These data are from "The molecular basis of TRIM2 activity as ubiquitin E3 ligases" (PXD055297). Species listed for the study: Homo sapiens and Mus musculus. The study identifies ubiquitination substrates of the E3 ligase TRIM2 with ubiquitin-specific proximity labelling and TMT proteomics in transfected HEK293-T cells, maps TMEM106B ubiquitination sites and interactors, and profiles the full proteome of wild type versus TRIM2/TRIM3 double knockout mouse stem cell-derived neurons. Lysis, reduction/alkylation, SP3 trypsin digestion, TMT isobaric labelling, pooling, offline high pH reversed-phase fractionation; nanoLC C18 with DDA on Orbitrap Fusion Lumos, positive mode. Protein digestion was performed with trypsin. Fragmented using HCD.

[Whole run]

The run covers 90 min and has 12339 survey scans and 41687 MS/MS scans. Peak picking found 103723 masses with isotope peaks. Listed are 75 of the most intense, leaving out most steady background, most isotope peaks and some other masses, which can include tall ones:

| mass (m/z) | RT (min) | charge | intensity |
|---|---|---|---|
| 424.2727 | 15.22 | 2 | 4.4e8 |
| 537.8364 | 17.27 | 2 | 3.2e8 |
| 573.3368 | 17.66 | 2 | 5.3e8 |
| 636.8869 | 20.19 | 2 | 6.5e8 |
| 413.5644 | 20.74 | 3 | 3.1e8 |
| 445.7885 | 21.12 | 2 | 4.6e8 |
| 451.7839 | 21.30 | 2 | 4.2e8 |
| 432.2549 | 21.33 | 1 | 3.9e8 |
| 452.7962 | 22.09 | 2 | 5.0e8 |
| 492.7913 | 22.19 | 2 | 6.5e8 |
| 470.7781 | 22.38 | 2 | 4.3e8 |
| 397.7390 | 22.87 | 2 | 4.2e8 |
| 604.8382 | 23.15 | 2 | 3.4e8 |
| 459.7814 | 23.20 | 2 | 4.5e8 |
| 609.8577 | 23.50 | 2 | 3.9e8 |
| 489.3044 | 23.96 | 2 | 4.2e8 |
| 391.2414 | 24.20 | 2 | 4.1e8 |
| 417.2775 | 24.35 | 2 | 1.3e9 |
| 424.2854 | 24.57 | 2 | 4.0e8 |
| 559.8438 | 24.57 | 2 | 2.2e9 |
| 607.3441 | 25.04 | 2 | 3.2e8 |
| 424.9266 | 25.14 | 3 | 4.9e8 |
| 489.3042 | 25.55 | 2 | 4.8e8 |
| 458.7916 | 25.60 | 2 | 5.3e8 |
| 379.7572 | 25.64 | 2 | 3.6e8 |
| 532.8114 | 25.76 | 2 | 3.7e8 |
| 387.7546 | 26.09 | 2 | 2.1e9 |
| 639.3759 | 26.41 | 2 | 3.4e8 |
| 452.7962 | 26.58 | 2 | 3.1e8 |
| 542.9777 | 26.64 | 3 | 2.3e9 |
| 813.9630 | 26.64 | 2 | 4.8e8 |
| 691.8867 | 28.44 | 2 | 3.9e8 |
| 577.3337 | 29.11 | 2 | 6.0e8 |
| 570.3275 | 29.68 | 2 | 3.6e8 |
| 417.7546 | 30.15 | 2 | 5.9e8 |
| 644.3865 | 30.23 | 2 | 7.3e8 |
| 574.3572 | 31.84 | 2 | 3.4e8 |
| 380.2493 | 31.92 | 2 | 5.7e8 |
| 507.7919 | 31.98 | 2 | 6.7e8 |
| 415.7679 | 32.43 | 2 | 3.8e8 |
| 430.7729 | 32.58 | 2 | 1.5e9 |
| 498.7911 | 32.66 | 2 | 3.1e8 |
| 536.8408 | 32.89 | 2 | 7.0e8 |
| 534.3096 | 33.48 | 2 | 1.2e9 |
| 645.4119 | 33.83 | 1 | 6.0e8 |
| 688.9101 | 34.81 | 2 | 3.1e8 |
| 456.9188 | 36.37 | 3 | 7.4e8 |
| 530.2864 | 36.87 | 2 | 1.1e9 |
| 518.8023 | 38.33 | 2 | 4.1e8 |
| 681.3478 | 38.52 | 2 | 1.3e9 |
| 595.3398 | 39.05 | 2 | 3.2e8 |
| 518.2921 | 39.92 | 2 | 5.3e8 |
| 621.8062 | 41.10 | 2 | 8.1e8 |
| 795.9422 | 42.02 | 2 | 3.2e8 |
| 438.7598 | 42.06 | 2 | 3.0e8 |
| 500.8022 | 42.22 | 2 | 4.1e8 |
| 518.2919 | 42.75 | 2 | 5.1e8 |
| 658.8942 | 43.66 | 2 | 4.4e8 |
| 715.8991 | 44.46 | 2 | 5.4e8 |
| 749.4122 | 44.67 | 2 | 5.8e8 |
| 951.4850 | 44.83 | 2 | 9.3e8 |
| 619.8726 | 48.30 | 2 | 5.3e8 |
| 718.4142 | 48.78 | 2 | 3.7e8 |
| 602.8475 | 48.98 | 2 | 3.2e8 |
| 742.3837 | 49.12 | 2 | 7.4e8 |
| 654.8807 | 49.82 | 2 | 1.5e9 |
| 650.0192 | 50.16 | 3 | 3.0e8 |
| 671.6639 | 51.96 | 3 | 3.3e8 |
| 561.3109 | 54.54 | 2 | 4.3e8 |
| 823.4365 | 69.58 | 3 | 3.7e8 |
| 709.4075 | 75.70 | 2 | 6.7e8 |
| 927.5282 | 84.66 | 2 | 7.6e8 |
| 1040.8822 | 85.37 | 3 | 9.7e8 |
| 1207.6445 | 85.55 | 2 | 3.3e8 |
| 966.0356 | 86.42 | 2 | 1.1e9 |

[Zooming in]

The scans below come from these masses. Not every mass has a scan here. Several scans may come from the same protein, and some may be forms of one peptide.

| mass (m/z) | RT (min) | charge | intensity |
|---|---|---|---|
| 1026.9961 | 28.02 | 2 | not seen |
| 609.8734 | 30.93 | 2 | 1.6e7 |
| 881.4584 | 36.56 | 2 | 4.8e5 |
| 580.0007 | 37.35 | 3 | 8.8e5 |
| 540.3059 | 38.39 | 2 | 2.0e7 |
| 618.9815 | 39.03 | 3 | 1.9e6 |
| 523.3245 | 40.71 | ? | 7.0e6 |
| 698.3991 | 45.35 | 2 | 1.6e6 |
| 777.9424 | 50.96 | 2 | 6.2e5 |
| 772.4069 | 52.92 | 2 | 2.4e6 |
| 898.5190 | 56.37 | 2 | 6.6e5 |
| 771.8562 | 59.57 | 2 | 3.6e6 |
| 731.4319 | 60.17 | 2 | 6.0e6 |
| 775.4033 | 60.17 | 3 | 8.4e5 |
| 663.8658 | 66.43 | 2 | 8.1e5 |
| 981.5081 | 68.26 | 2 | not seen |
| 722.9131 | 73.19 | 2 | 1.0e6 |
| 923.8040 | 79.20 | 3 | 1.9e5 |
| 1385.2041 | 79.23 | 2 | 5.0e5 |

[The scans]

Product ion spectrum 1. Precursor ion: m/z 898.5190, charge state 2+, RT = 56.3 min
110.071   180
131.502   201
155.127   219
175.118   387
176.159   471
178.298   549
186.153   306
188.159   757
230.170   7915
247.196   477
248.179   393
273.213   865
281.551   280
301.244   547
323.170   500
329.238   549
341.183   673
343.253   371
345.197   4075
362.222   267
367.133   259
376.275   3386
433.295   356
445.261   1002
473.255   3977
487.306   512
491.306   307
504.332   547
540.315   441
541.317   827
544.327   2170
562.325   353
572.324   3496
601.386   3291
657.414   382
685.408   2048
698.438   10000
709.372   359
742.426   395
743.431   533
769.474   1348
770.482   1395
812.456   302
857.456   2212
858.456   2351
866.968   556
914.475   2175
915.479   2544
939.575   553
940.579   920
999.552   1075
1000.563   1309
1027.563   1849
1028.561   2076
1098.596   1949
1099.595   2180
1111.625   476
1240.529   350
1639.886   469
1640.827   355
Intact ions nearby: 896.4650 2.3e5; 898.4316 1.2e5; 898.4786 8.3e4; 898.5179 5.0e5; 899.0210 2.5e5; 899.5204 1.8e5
Peptide: [+229.1629]-DQVLGDGIAPPQK[+229.1629] [very high]
Protein: Ubiquitin carboxyl-terminal hydrolase 42 (Usp42, B2RQC2)
Assigned peaks: 230.170 = cleaved tag | 323.170 = internal-PPQ | 345.197 = b1+ | 376.275 = y1+ | 445.261 = a2+ | 473.255 = b2+ | 487.306 = y2-NH3+ | 504.332 = y2+ | 544.327 = a3+ | 572.324 = b3+ | 601.386 = y3+ | 657.414 = a4+ | 685.408 = b4+ | 698.438 = y4+ | 742.426 = b5+ | 769.474 = y5+ | 857.456 = b6+ | 858.456 = b6+ 13C | 914.475 = b7+ | 939.575 = y7+ | 1027.563 = b8+ | 1028.561 = b8+ 13C | 1098.596 = b9+ | 1099.595 = b9+ 13C | 1111.625 = y9+

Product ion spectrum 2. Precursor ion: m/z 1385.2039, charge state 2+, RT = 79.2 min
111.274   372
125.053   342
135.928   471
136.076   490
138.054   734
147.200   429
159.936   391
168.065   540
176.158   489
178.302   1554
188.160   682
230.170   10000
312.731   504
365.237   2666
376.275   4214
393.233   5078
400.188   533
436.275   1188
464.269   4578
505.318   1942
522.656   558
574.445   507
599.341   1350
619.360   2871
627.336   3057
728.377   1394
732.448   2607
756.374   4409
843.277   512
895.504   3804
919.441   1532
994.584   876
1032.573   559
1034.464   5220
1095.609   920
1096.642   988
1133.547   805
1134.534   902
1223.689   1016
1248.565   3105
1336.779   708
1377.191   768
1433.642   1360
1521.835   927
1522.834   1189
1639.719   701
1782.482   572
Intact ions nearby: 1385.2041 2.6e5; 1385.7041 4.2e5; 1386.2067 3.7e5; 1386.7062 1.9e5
Peptide: [+229.1629]-YAYEYDVDGQLQTVYLNEK[+229.1629] [very high]
Protein: Teneurin-3 (Tenm3, Q9WTS6)
Assigned peaks: 136.076 = imm Y | 230.170 = cleaved tag | 365.237 = a1+ | 376.275 = y1+ | 393.233 = b1+ | 436.275 = a2+ | 464.269 = b2+ | 505.318 = y2+ | 599.341 = a3+ | 619.360 = y3+ | 627.336 = b3+ | 728.377 = a4+ | 732.448 = y4+ | 756.374 = b4+ | 895.504 = y5+ | 919.441 = b5+ | 994.584 = y6+ | 1034.464 = b6+ | 1095.609 = y7+ | 1133.547 = b7+ | 1223.689 = y8+ | 1248.565 = b8+ | 1336.779 = y9+ | 1433.642 = b10+ | 1521.835 = y11+ | 1522.834 = y11+ 13C

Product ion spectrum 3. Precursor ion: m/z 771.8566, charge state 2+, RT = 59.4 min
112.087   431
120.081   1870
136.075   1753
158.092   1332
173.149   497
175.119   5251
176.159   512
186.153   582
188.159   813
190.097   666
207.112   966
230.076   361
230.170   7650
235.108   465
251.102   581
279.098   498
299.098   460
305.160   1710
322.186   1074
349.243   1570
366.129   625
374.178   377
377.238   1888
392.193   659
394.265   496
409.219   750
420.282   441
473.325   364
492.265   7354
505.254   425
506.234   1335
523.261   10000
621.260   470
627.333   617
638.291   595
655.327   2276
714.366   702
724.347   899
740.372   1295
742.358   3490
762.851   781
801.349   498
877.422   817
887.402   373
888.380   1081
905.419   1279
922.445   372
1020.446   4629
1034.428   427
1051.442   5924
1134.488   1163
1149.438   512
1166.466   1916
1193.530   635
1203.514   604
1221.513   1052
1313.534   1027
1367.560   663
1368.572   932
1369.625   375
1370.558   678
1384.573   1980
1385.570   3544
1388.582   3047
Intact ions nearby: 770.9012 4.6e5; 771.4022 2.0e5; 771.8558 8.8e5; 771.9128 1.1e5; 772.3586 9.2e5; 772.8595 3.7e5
Peptide: [+229.1629]-FDYSYDNSFR [very high]
Protein: Teneurin-3 (Tenm3, Q9WTS6)
Assigned peaks: 112.087 = imm R-NH3 | 120.081 = imm F | 136.075 = imm Y | 158.092 = y1-NH3+ | 175.119 = y1+ | 207.112 = internal-SF-CO | 230.076 = internal-DN | 230.170 = cleaved tag | 235.108 = internal-SF | 251.102 = internal-YS | 279.098 = internal-DY | 305.160 = y2-NH3+ | 322.186 = y2+ | 349.243 = a1+ | 366.129 = internal-DYS | 377.238 = b1+ | 392.193 = y3-NH3+ | 409.219 = y3+ | 492.265 = b2+ | 505.254 = y4-H2O+ | 506.234 = y4-NH3+ | 523.261 = y4+ | 621.260 = y5-NH3+ | 627.333 = a3+ | 638.291 = y5+ | 655.327 = b3+ | 714.366 = a4+ | 724.347 = b4-H2O+ | 742.358 = b4+ | 762.851 = precursor-H2O++ | 801.349 = y6+ | 877.422 = a5+ | 887.402 = b5-H2O+ | 888.380 = y7+ | 905.419 = b5+ | 1020.446 = b6+ | 1034.428 = y8-NH3+ | 1051.442 = y8+ | 1134.488 = b7+ | 1149.438 = y9-NH3+ | 1166.466 = y9+ | 1193.530 = a8+ | 1203.514 = b8-H2O+ | 1221.513 = b8+

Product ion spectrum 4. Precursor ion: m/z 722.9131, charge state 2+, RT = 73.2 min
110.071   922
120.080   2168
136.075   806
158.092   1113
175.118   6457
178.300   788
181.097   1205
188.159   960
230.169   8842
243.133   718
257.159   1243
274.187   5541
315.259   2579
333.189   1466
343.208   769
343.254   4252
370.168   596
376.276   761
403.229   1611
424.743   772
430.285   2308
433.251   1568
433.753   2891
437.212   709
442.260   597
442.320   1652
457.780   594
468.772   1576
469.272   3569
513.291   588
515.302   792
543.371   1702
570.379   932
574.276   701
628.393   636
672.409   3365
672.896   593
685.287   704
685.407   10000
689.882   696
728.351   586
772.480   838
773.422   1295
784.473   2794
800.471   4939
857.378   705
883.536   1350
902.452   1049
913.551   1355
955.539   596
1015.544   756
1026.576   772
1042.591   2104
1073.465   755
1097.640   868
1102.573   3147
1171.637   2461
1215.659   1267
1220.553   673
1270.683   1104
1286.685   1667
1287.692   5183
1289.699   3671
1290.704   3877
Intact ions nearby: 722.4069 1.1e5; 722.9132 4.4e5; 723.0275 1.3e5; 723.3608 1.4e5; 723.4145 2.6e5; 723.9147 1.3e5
Peptide: [+229.1629]-LSLEQLEEVR [very high]
Protein: Phosphorylase b kinase gamma catalytic chain, liver/testis isoform (Phkg2, Q9DB30)
Assigned peaks: 158.092 = y1-NH3+ | 175.118 = y1+ | 230.169 = cleaved tag | 257.159 = y2-NH3+ | 274.187 = y2+ | 315.259 = a1+ | 343.254 = b1+ | 403.229 = y3+ | 430.285 = b2+ | 543.371 = b3+ | 672.409 = b4+ | 772.480 = a5+ | 773.422 = y6+ | 800.471 = b5+ | 902.452 = y7+ | 913.551 = b6+ | 1015.544 = y8+ | 1042.591 = b7+ | 1102.573 = y9+ | 1171.637 = b8+

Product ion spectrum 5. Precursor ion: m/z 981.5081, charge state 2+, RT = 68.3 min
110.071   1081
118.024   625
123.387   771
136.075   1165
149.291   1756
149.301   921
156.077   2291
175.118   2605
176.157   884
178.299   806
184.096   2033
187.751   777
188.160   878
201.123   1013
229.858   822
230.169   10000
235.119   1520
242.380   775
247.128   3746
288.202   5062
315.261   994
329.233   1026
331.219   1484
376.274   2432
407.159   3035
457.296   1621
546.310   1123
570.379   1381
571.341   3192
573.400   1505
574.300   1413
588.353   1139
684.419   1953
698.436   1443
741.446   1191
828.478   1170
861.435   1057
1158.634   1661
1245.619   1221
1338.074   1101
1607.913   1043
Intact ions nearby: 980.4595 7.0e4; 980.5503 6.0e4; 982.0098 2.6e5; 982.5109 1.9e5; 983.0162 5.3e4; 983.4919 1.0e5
Peptide: unidentified

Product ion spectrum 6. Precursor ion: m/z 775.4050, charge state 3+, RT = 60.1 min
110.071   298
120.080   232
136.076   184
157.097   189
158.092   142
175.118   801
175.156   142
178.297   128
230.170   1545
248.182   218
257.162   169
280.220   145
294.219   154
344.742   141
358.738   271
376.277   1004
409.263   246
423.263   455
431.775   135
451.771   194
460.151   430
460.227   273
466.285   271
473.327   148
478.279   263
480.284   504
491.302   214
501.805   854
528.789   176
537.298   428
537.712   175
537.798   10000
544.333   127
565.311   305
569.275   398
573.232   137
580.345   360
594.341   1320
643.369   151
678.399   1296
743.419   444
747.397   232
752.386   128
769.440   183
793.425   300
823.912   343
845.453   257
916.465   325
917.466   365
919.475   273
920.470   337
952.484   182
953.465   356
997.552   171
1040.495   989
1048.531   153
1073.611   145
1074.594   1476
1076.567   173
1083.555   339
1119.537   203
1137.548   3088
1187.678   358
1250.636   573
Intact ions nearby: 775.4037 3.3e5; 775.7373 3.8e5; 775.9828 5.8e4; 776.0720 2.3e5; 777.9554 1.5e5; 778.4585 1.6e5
Peptide: [+229.1629]-K[+229.1629]EENDIPSC[+57.0215]DLSGFVR [very high]
Protein: Teneurin-3 (Tenm3, Q9WTS6)
Assigned peaks: 120.080 = imm F | 158.092 = y1-NH3+ | 175.118 = y1+ | 230.170 = cleaved tag | 257.162 = y2-NH3+ | 294.219 = b1++ | 358.738 = b2++ | 423.263 = b3++ | 460.151 = internal-PSC[+57.0215]D | 478.279 = y4+ | 480.284 = b4++ | 528.789 = b5-H2O++ | 537.798 = b5++ | 565.311 = y5+ | 569.275 = y10++ | 594.341 = b6++ | 678.399 = y6+ | 793.425 = y7+ | 823.912 = b10++ | 952.484 = b13++ | 953.465 = y8+ | 1040.495 = y9+ | 1074.594 = b5+ | 1119.537 = y10-H2O+ | 1137.548 = y10+ | 1187.678 = b6+ | 1250.636 = y11+

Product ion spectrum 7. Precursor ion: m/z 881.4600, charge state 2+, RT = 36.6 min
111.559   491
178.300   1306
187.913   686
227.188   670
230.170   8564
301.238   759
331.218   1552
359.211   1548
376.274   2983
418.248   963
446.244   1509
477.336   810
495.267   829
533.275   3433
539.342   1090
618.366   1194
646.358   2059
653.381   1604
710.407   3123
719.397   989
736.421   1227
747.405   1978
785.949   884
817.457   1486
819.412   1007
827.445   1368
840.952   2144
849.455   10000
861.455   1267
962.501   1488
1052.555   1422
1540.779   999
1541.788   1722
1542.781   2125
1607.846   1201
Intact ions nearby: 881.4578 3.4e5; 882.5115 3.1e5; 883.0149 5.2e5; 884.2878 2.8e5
Peptide: [+229.1629]-ESSLTNTM[+15.9949]GGYK[+229.1629] [very high]
Protein: Death-associated protein kinase 1 (Dapk1, Q80YE7)
Assigned peaks: 230.170 = cleaved tag | 331.218 = a1+ | 359.211 = b1+ | 376.274 = y1+ | 418.248 = a2+ | 446.244 = b2+ | 533.275 = b3+ | 539.342 = y2+ | 618.366 = a4+ | 646.358 = b4+ | 653.381 = y4+ | 736.421 = y5-CH4SO+ | 747.405 = b5+ | 849.455 = precursor-CH4SO++ | 861.455 = b6+ | 962.501 = b7+ | 1052.555 = y8-CH4SO+

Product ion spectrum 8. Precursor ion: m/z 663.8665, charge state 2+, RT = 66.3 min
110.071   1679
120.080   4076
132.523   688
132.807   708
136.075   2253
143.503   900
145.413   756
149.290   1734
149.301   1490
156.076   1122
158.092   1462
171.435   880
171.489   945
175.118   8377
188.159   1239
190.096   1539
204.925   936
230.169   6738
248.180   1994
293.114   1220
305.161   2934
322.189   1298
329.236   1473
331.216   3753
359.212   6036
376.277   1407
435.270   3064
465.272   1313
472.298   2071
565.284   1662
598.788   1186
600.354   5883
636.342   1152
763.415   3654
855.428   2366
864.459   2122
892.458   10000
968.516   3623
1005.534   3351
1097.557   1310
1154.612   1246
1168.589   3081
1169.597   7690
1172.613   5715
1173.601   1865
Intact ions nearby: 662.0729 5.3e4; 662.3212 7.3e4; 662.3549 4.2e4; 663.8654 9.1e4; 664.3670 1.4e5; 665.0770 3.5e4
Peptide: [+229.1629]-EIQYEIFR [very high]
Protein: Teneurin-3 (Tenm3, Q9WTS6)
Assigned peaks: 120.080 = imm F | 136.075 = imm Y | 158.092 = y1-NH3+ | 175.118 = y1+ | 230.169 = cleaved tag | 293.114 = internal-YE | 305.161 = y2-NH3+ | 322.189 = y2+ | 331.216 = a1+ | 359.212 = b1+ | 435.270 = y3+ | 472.298 = b2+ | 600.354 = b3+ | 763.415 = b4+ | 855.428 = y6+ | 864.459 = a5+ | 892.458 = b5+ | 968.516 = y7+ | 1005.534 = b6+

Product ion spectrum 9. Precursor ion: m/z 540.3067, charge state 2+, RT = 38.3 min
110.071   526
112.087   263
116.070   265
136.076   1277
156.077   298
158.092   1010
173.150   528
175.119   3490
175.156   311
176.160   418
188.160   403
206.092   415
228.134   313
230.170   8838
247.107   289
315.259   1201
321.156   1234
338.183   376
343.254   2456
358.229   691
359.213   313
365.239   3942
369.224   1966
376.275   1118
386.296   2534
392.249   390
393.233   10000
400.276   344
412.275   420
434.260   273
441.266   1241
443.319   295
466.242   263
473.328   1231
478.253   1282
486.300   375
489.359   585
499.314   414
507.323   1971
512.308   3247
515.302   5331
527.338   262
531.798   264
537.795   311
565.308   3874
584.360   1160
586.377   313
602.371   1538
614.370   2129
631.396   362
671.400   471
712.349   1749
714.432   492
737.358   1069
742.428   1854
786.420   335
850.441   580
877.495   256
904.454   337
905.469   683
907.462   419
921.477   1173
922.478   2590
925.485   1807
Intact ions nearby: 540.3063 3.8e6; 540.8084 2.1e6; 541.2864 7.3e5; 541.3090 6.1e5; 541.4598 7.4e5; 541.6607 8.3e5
Peptide: [+229.1629]-LGDVQYR [very high]
Protein: Teneurin-3 (Tenm3, Q9WTS6)
Assigned peaks: 112.087 = imm R-NH3 | 136.076 = imm Y | 158.092 = y1-NH3+ | 175.119 = y1+ | 230.170 = cleaved tag | 315.259 = a1+ | 321.156 = y2-NH3+ | 338.183 = y2+ | 343.254 = b1+ | 400.276 = b2+ | 466.242 = y3+ | 515.302 = b3+ | 531.798 = precursor-NH3++ | 565.308 = y4+ | 586.377 = a4+ | 614.370 = b4+ | 714.432 = a5+ | 737.358 = y6+ | 742.428 = b5+

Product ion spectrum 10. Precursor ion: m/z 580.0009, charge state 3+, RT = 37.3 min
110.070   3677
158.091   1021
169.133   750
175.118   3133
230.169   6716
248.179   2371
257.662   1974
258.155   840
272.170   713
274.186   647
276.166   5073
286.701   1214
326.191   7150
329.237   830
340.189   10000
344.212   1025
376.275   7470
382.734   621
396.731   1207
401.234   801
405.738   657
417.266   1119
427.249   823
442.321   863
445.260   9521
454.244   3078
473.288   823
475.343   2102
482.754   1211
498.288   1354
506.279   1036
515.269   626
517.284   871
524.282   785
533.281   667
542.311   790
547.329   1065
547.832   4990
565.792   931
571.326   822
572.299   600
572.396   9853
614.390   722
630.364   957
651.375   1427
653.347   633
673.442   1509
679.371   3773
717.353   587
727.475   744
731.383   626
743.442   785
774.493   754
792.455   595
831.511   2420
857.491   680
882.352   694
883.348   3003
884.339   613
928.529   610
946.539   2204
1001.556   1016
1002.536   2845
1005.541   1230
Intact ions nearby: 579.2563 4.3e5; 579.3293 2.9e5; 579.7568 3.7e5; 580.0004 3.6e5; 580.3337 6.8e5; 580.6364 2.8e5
Peptide: [+229.1629]-NTPHLN[+0.9840]GTTPVK[+229.1629] [very high]
Protein: Ubiquitin carboxyl-terminal hydrolase 42 (Usp42, B2RQC2)
Assigned peaks: 110.070 = imm H | 230.169 = cleaved tag | 286.701 = y3++ | 340.189 = b4++ | 344.212 = b1+ | 376.275 = y1+ | 396.731 = b5++ | 417.266 = a2+ | 427.249 = b2-H2O+ | 445.260 = b2+ | 454.244 = b6++ | 475.343 = y2+ | 482.754 = b7++ | 533.281 = b8++ | 542.311 = b3+ | 572.396 = y3+ | 651.375 = a4+ | 673.442 = y4+ | 679.371 = b4+ | 774.493 = y5+ | 792.455 = b5+ | 831.511 = y6+ | 928.529 = y7-H2O+ | 946.539 = y7+

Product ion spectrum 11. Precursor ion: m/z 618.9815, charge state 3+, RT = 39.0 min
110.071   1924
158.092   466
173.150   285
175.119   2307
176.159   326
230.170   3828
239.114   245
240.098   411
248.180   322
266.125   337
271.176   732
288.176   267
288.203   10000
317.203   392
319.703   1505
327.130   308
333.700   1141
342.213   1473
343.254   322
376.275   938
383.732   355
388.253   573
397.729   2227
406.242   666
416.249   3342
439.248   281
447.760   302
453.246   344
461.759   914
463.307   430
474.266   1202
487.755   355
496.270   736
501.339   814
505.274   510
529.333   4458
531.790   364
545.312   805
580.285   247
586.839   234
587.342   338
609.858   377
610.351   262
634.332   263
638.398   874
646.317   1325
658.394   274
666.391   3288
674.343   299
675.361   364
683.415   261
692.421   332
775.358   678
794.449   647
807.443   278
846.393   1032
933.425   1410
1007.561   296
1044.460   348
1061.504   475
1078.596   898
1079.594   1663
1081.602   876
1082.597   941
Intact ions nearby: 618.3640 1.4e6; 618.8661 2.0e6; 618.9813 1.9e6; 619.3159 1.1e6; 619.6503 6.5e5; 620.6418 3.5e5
Peptide: [+229.1629]-WIHQQSAEGDADIR [very high]
Protein: Death-associated protein kinase 1 (Dapk1, Q80YE7)
Assigned peaks: 110.071 = imm H | 158.092 = y1-NH3+ | 175.119 = y1+ | 230.170 = cleaved tag | 266.125 = internal-HQ | 271.176 = y2-NH3+ | 288.203 = y2+ | 333.700 = b3++ | 388.253 = a1+ | 397.729 = b4++ | 416.249 = b1+ | 453.246 = b5-NH3++ | 461.759 = b5++ | 474.266 = y4+ | 496.270 = b6-H2O++ | 501.339 = a2+ | 505.274 = b6++ | 529.333 = b2+ | 531.790 = b7-H2O++ | 638.398 = a3+ | 646.317 = y6+ | 666.391 = b3+ | 775.358 = y7+ | 794.449 = b4+ | 846.393 = y8+ | 933.425 = y9+ | 1044.460 = y10-NH3+

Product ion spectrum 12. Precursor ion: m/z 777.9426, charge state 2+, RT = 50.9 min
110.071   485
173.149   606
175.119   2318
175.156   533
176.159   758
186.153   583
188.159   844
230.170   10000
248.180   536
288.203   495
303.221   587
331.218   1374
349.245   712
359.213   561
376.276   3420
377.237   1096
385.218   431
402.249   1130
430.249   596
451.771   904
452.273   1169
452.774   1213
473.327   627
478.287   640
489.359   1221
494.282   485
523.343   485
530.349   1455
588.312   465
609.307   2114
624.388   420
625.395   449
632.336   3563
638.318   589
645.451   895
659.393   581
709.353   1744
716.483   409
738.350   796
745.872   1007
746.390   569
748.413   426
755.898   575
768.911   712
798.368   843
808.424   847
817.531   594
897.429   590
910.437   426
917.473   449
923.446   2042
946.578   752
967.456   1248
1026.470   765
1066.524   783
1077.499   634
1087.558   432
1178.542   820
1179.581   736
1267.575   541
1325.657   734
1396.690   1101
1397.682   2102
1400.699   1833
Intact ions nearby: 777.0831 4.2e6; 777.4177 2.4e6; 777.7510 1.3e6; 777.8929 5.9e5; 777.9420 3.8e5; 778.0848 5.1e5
Peptide: [+229.1629]-TYDETAGVLK[+229.1629] [very high]
Protein: Teneurin-3 (Tenm3, Q9WTS6)
Assigned peaks: 230.170 = cleaved tag | 303.221 = a1+ | 331.218 = b1+ | 376.276 = y1+ | 489.359 = y2+ | 494.282 = b2+ | 609.307 = b3+ | 645.451 = y4+ | 716.483 = y5+ | 738.350 = b4+ | 817.531 = y6+ | 910.437 = b6+ | 946.578 = y7+ | 967.456 = b7+ | 1066.524 = b8+

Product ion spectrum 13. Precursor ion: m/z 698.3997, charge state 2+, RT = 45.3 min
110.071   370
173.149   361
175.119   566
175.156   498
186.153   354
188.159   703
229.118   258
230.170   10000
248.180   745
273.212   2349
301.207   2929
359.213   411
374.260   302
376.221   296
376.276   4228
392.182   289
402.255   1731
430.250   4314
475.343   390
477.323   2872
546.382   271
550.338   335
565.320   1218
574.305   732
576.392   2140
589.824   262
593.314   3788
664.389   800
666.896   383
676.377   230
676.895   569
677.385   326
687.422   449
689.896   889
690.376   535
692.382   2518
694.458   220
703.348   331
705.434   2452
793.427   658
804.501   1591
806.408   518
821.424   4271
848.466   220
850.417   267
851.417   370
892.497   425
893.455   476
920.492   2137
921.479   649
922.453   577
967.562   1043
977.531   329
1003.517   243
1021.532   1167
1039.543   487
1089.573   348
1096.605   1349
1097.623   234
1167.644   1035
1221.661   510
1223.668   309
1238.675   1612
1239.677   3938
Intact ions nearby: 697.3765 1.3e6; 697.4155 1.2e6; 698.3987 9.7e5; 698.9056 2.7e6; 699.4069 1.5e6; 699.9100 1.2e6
Peptide: [+229.1629]-ATGDEFAVK[+229.1629] [moderate]
Protein: Phosphorylase b kinase gamma catalytic chain, liver/testis isoform (Phkg2, Q9DB30), if the peptide is right
Assigned peaks: 230.170 = cleaved tag | 273.212 = a1+ | 301.207 = b1+ | 374.260 = a2+ | 376.276 = y1+ | 402.255 = b2+ | 475.343 = y2+ | 546.382 = y3+ | 574.305 = b4+ | 703.348 = b5+ | 850.417 = b6+ | 920.492 = y6-NH3+

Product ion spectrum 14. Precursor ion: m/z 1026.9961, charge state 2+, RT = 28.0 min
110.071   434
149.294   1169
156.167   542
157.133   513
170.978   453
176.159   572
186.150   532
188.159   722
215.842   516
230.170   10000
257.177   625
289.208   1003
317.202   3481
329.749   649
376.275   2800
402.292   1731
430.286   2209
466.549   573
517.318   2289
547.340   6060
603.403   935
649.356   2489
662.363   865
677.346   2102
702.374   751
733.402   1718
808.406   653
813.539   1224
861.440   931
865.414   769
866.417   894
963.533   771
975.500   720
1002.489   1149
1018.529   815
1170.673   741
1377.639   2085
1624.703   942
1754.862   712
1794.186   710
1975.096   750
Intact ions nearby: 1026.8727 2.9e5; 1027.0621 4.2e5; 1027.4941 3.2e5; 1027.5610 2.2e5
Peptide: [+229.1629]-SISC[+57.0215]PSC[+57.0215]NGQADGNK[+229.1629] [very high]
Protein: Teneurin-3 (Tenm3, Q9WTS6)
Assigned peaks: 230.170 = cleaved tag | 289.208 = a1+ | 317.202 = b1+ | 376.275 = y1+ | 402.292 = a2+ | 430.286 = b2+ | 517.318 = b3+ | 547.340 = y3+ | 649.356 = a4+ | 662.363 = y4+ | 677.346 = b4+ | 733.402 = y5+ | 861.440 = b6+

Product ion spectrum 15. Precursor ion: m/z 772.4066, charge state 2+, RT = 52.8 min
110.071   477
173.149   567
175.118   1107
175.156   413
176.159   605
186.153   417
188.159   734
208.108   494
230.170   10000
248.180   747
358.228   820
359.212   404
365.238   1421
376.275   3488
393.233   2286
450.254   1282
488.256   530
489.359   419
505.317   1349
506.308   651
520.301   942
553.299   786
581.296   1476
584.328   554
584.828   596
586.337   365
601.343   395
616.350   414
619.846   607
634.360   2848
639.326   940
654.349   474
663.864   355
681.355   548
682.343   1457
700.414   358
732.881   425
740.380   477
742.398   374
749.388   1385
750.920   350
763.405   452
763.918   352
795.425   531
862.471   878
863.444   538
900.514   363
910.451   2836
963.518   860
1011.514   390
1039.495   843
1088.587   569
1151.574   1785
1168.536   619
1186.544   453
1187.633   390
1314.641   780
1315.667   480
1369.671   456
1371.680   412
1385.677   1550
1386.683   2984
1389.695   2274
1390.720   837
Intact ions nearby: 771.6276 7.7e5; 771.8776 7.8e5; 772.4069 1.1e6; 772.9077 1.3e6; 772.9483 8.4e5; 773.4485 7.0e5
Peptide: [+229.1629]-YGMTLDEEK[+229.1629] [very high]
Protein: Teneurin-3 (Tenm3, Q9WTS6)
Assigned peaks: 230.170 = cleaved tag | 365.238 = a1+ | 376.275 = y1+ | 393.233 = b1+ | 450.254 = b2+ | 505.317 = y2+ | 553.299 = a3+ | 581.296 = b3+ | 616.350 = y3-H2O+ | 634.360 = y3+ | 654.349 = a4+ | 682.343 = b4+ | 749.388 = y4+ | 763.405 = precursor-H2O++ | 795.425 = b5+ | 862.471 = y5+ | 910.451 = b6+ | 963.518 = y6+ | 1039.495 = b7+ | 1151.574 = y8+ | 1168.536 = b8+

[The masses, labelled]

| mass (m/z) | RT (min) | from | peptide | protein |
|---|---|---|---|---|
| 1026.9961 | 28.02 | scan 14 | [+229.1629]-SISC[+57.0215]PSC[+57.0215]NGQADGNK[+229.1629] | Tenm3 |
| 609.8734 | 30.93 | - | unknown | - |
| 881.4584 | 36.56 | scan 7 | [+229.1629]-ESSLTNTM[+15.9949]GGYK[+229.1629] | Dapk1 |
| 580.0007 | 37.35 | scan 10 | [+229.1629]-NTPHLN[+0.9840]GTTPVK[+229.1629] | Usp42 |
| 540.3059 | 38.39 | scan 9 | [+229.1629]-LGDVQYR | Tenm3 |
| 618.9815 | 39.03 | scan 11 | [+229.1629]-WIHQQSAEGDADIR | Dapk1 |
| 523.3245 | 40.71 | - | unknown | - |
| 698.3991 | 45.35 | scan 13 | [+229.1629]-ATGDEFAVK[+229.1629] (uncertain) | Phkg2, if the peptide is right |
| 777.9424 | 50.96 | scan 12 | [+229.1629]-TYDETAGVLK[+229.1629] | Tenm3 |
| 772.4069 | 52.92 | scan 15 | [+229.1629]-YGMTLDEEK[+229.1629] | Tenm3 |
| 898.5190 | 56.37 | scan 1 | [+229.1629]-DQVLGDGIAPPQK[+229.1629] | Usp42 |
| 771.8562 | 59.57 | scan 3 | [+229.1629]-FDYSYDNSFR | Tenm3 |
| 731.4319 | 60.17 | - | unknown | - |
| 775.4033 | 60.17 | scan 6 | [+229.1629]-K[+229.1629]EENDIPSC[+57.0215]DLSGFVR | Tenm3 |
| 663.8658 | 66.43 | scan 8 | [+229.1629]-EIQYEIFR | Tenm3 |
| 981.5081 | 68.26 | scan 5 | unknown | - |
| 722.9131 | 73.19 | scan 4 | [+229.1629]-LSLEQLEEVR | Phkg2 |
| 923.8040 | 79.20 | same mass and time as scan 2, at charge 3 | [+229.1629]-YAYEYDVDGQLQTVYLNEK[+229.1629] | Tenm3 |
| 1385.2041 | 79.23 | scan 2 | [+229.1629]-YAYEYDVDGQLQTVYLNEK[+229.1629] | Tenm3 |

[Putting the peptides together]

- Scans 1 and 10: 2 peptides of Ubiquitin carboxyl-terminal hydrolase 42 (Usp42, B2RQC2). These scans cover residues 78-90 and 462-473 of its 1324 residues.
- Scans 2, 3, 6, 8, 9, 12, 14 and 15: 8 peptides of Teneurin-3 (Tenm3, Q9WTS6). These scans cover residues 955-970, 1166-1180, 1985-1994, 2033-2042, 2105-2112, 2144-2162, 2200-2206 and 2625-2633 of its 2715 residues.
- Scans 7 and 11: 2 peptides of Death-associated protein kinase 1 (Dapk1, Q80YE7). These scans cover residues 1155-1168 and 1265-1276 of its 1442 residues.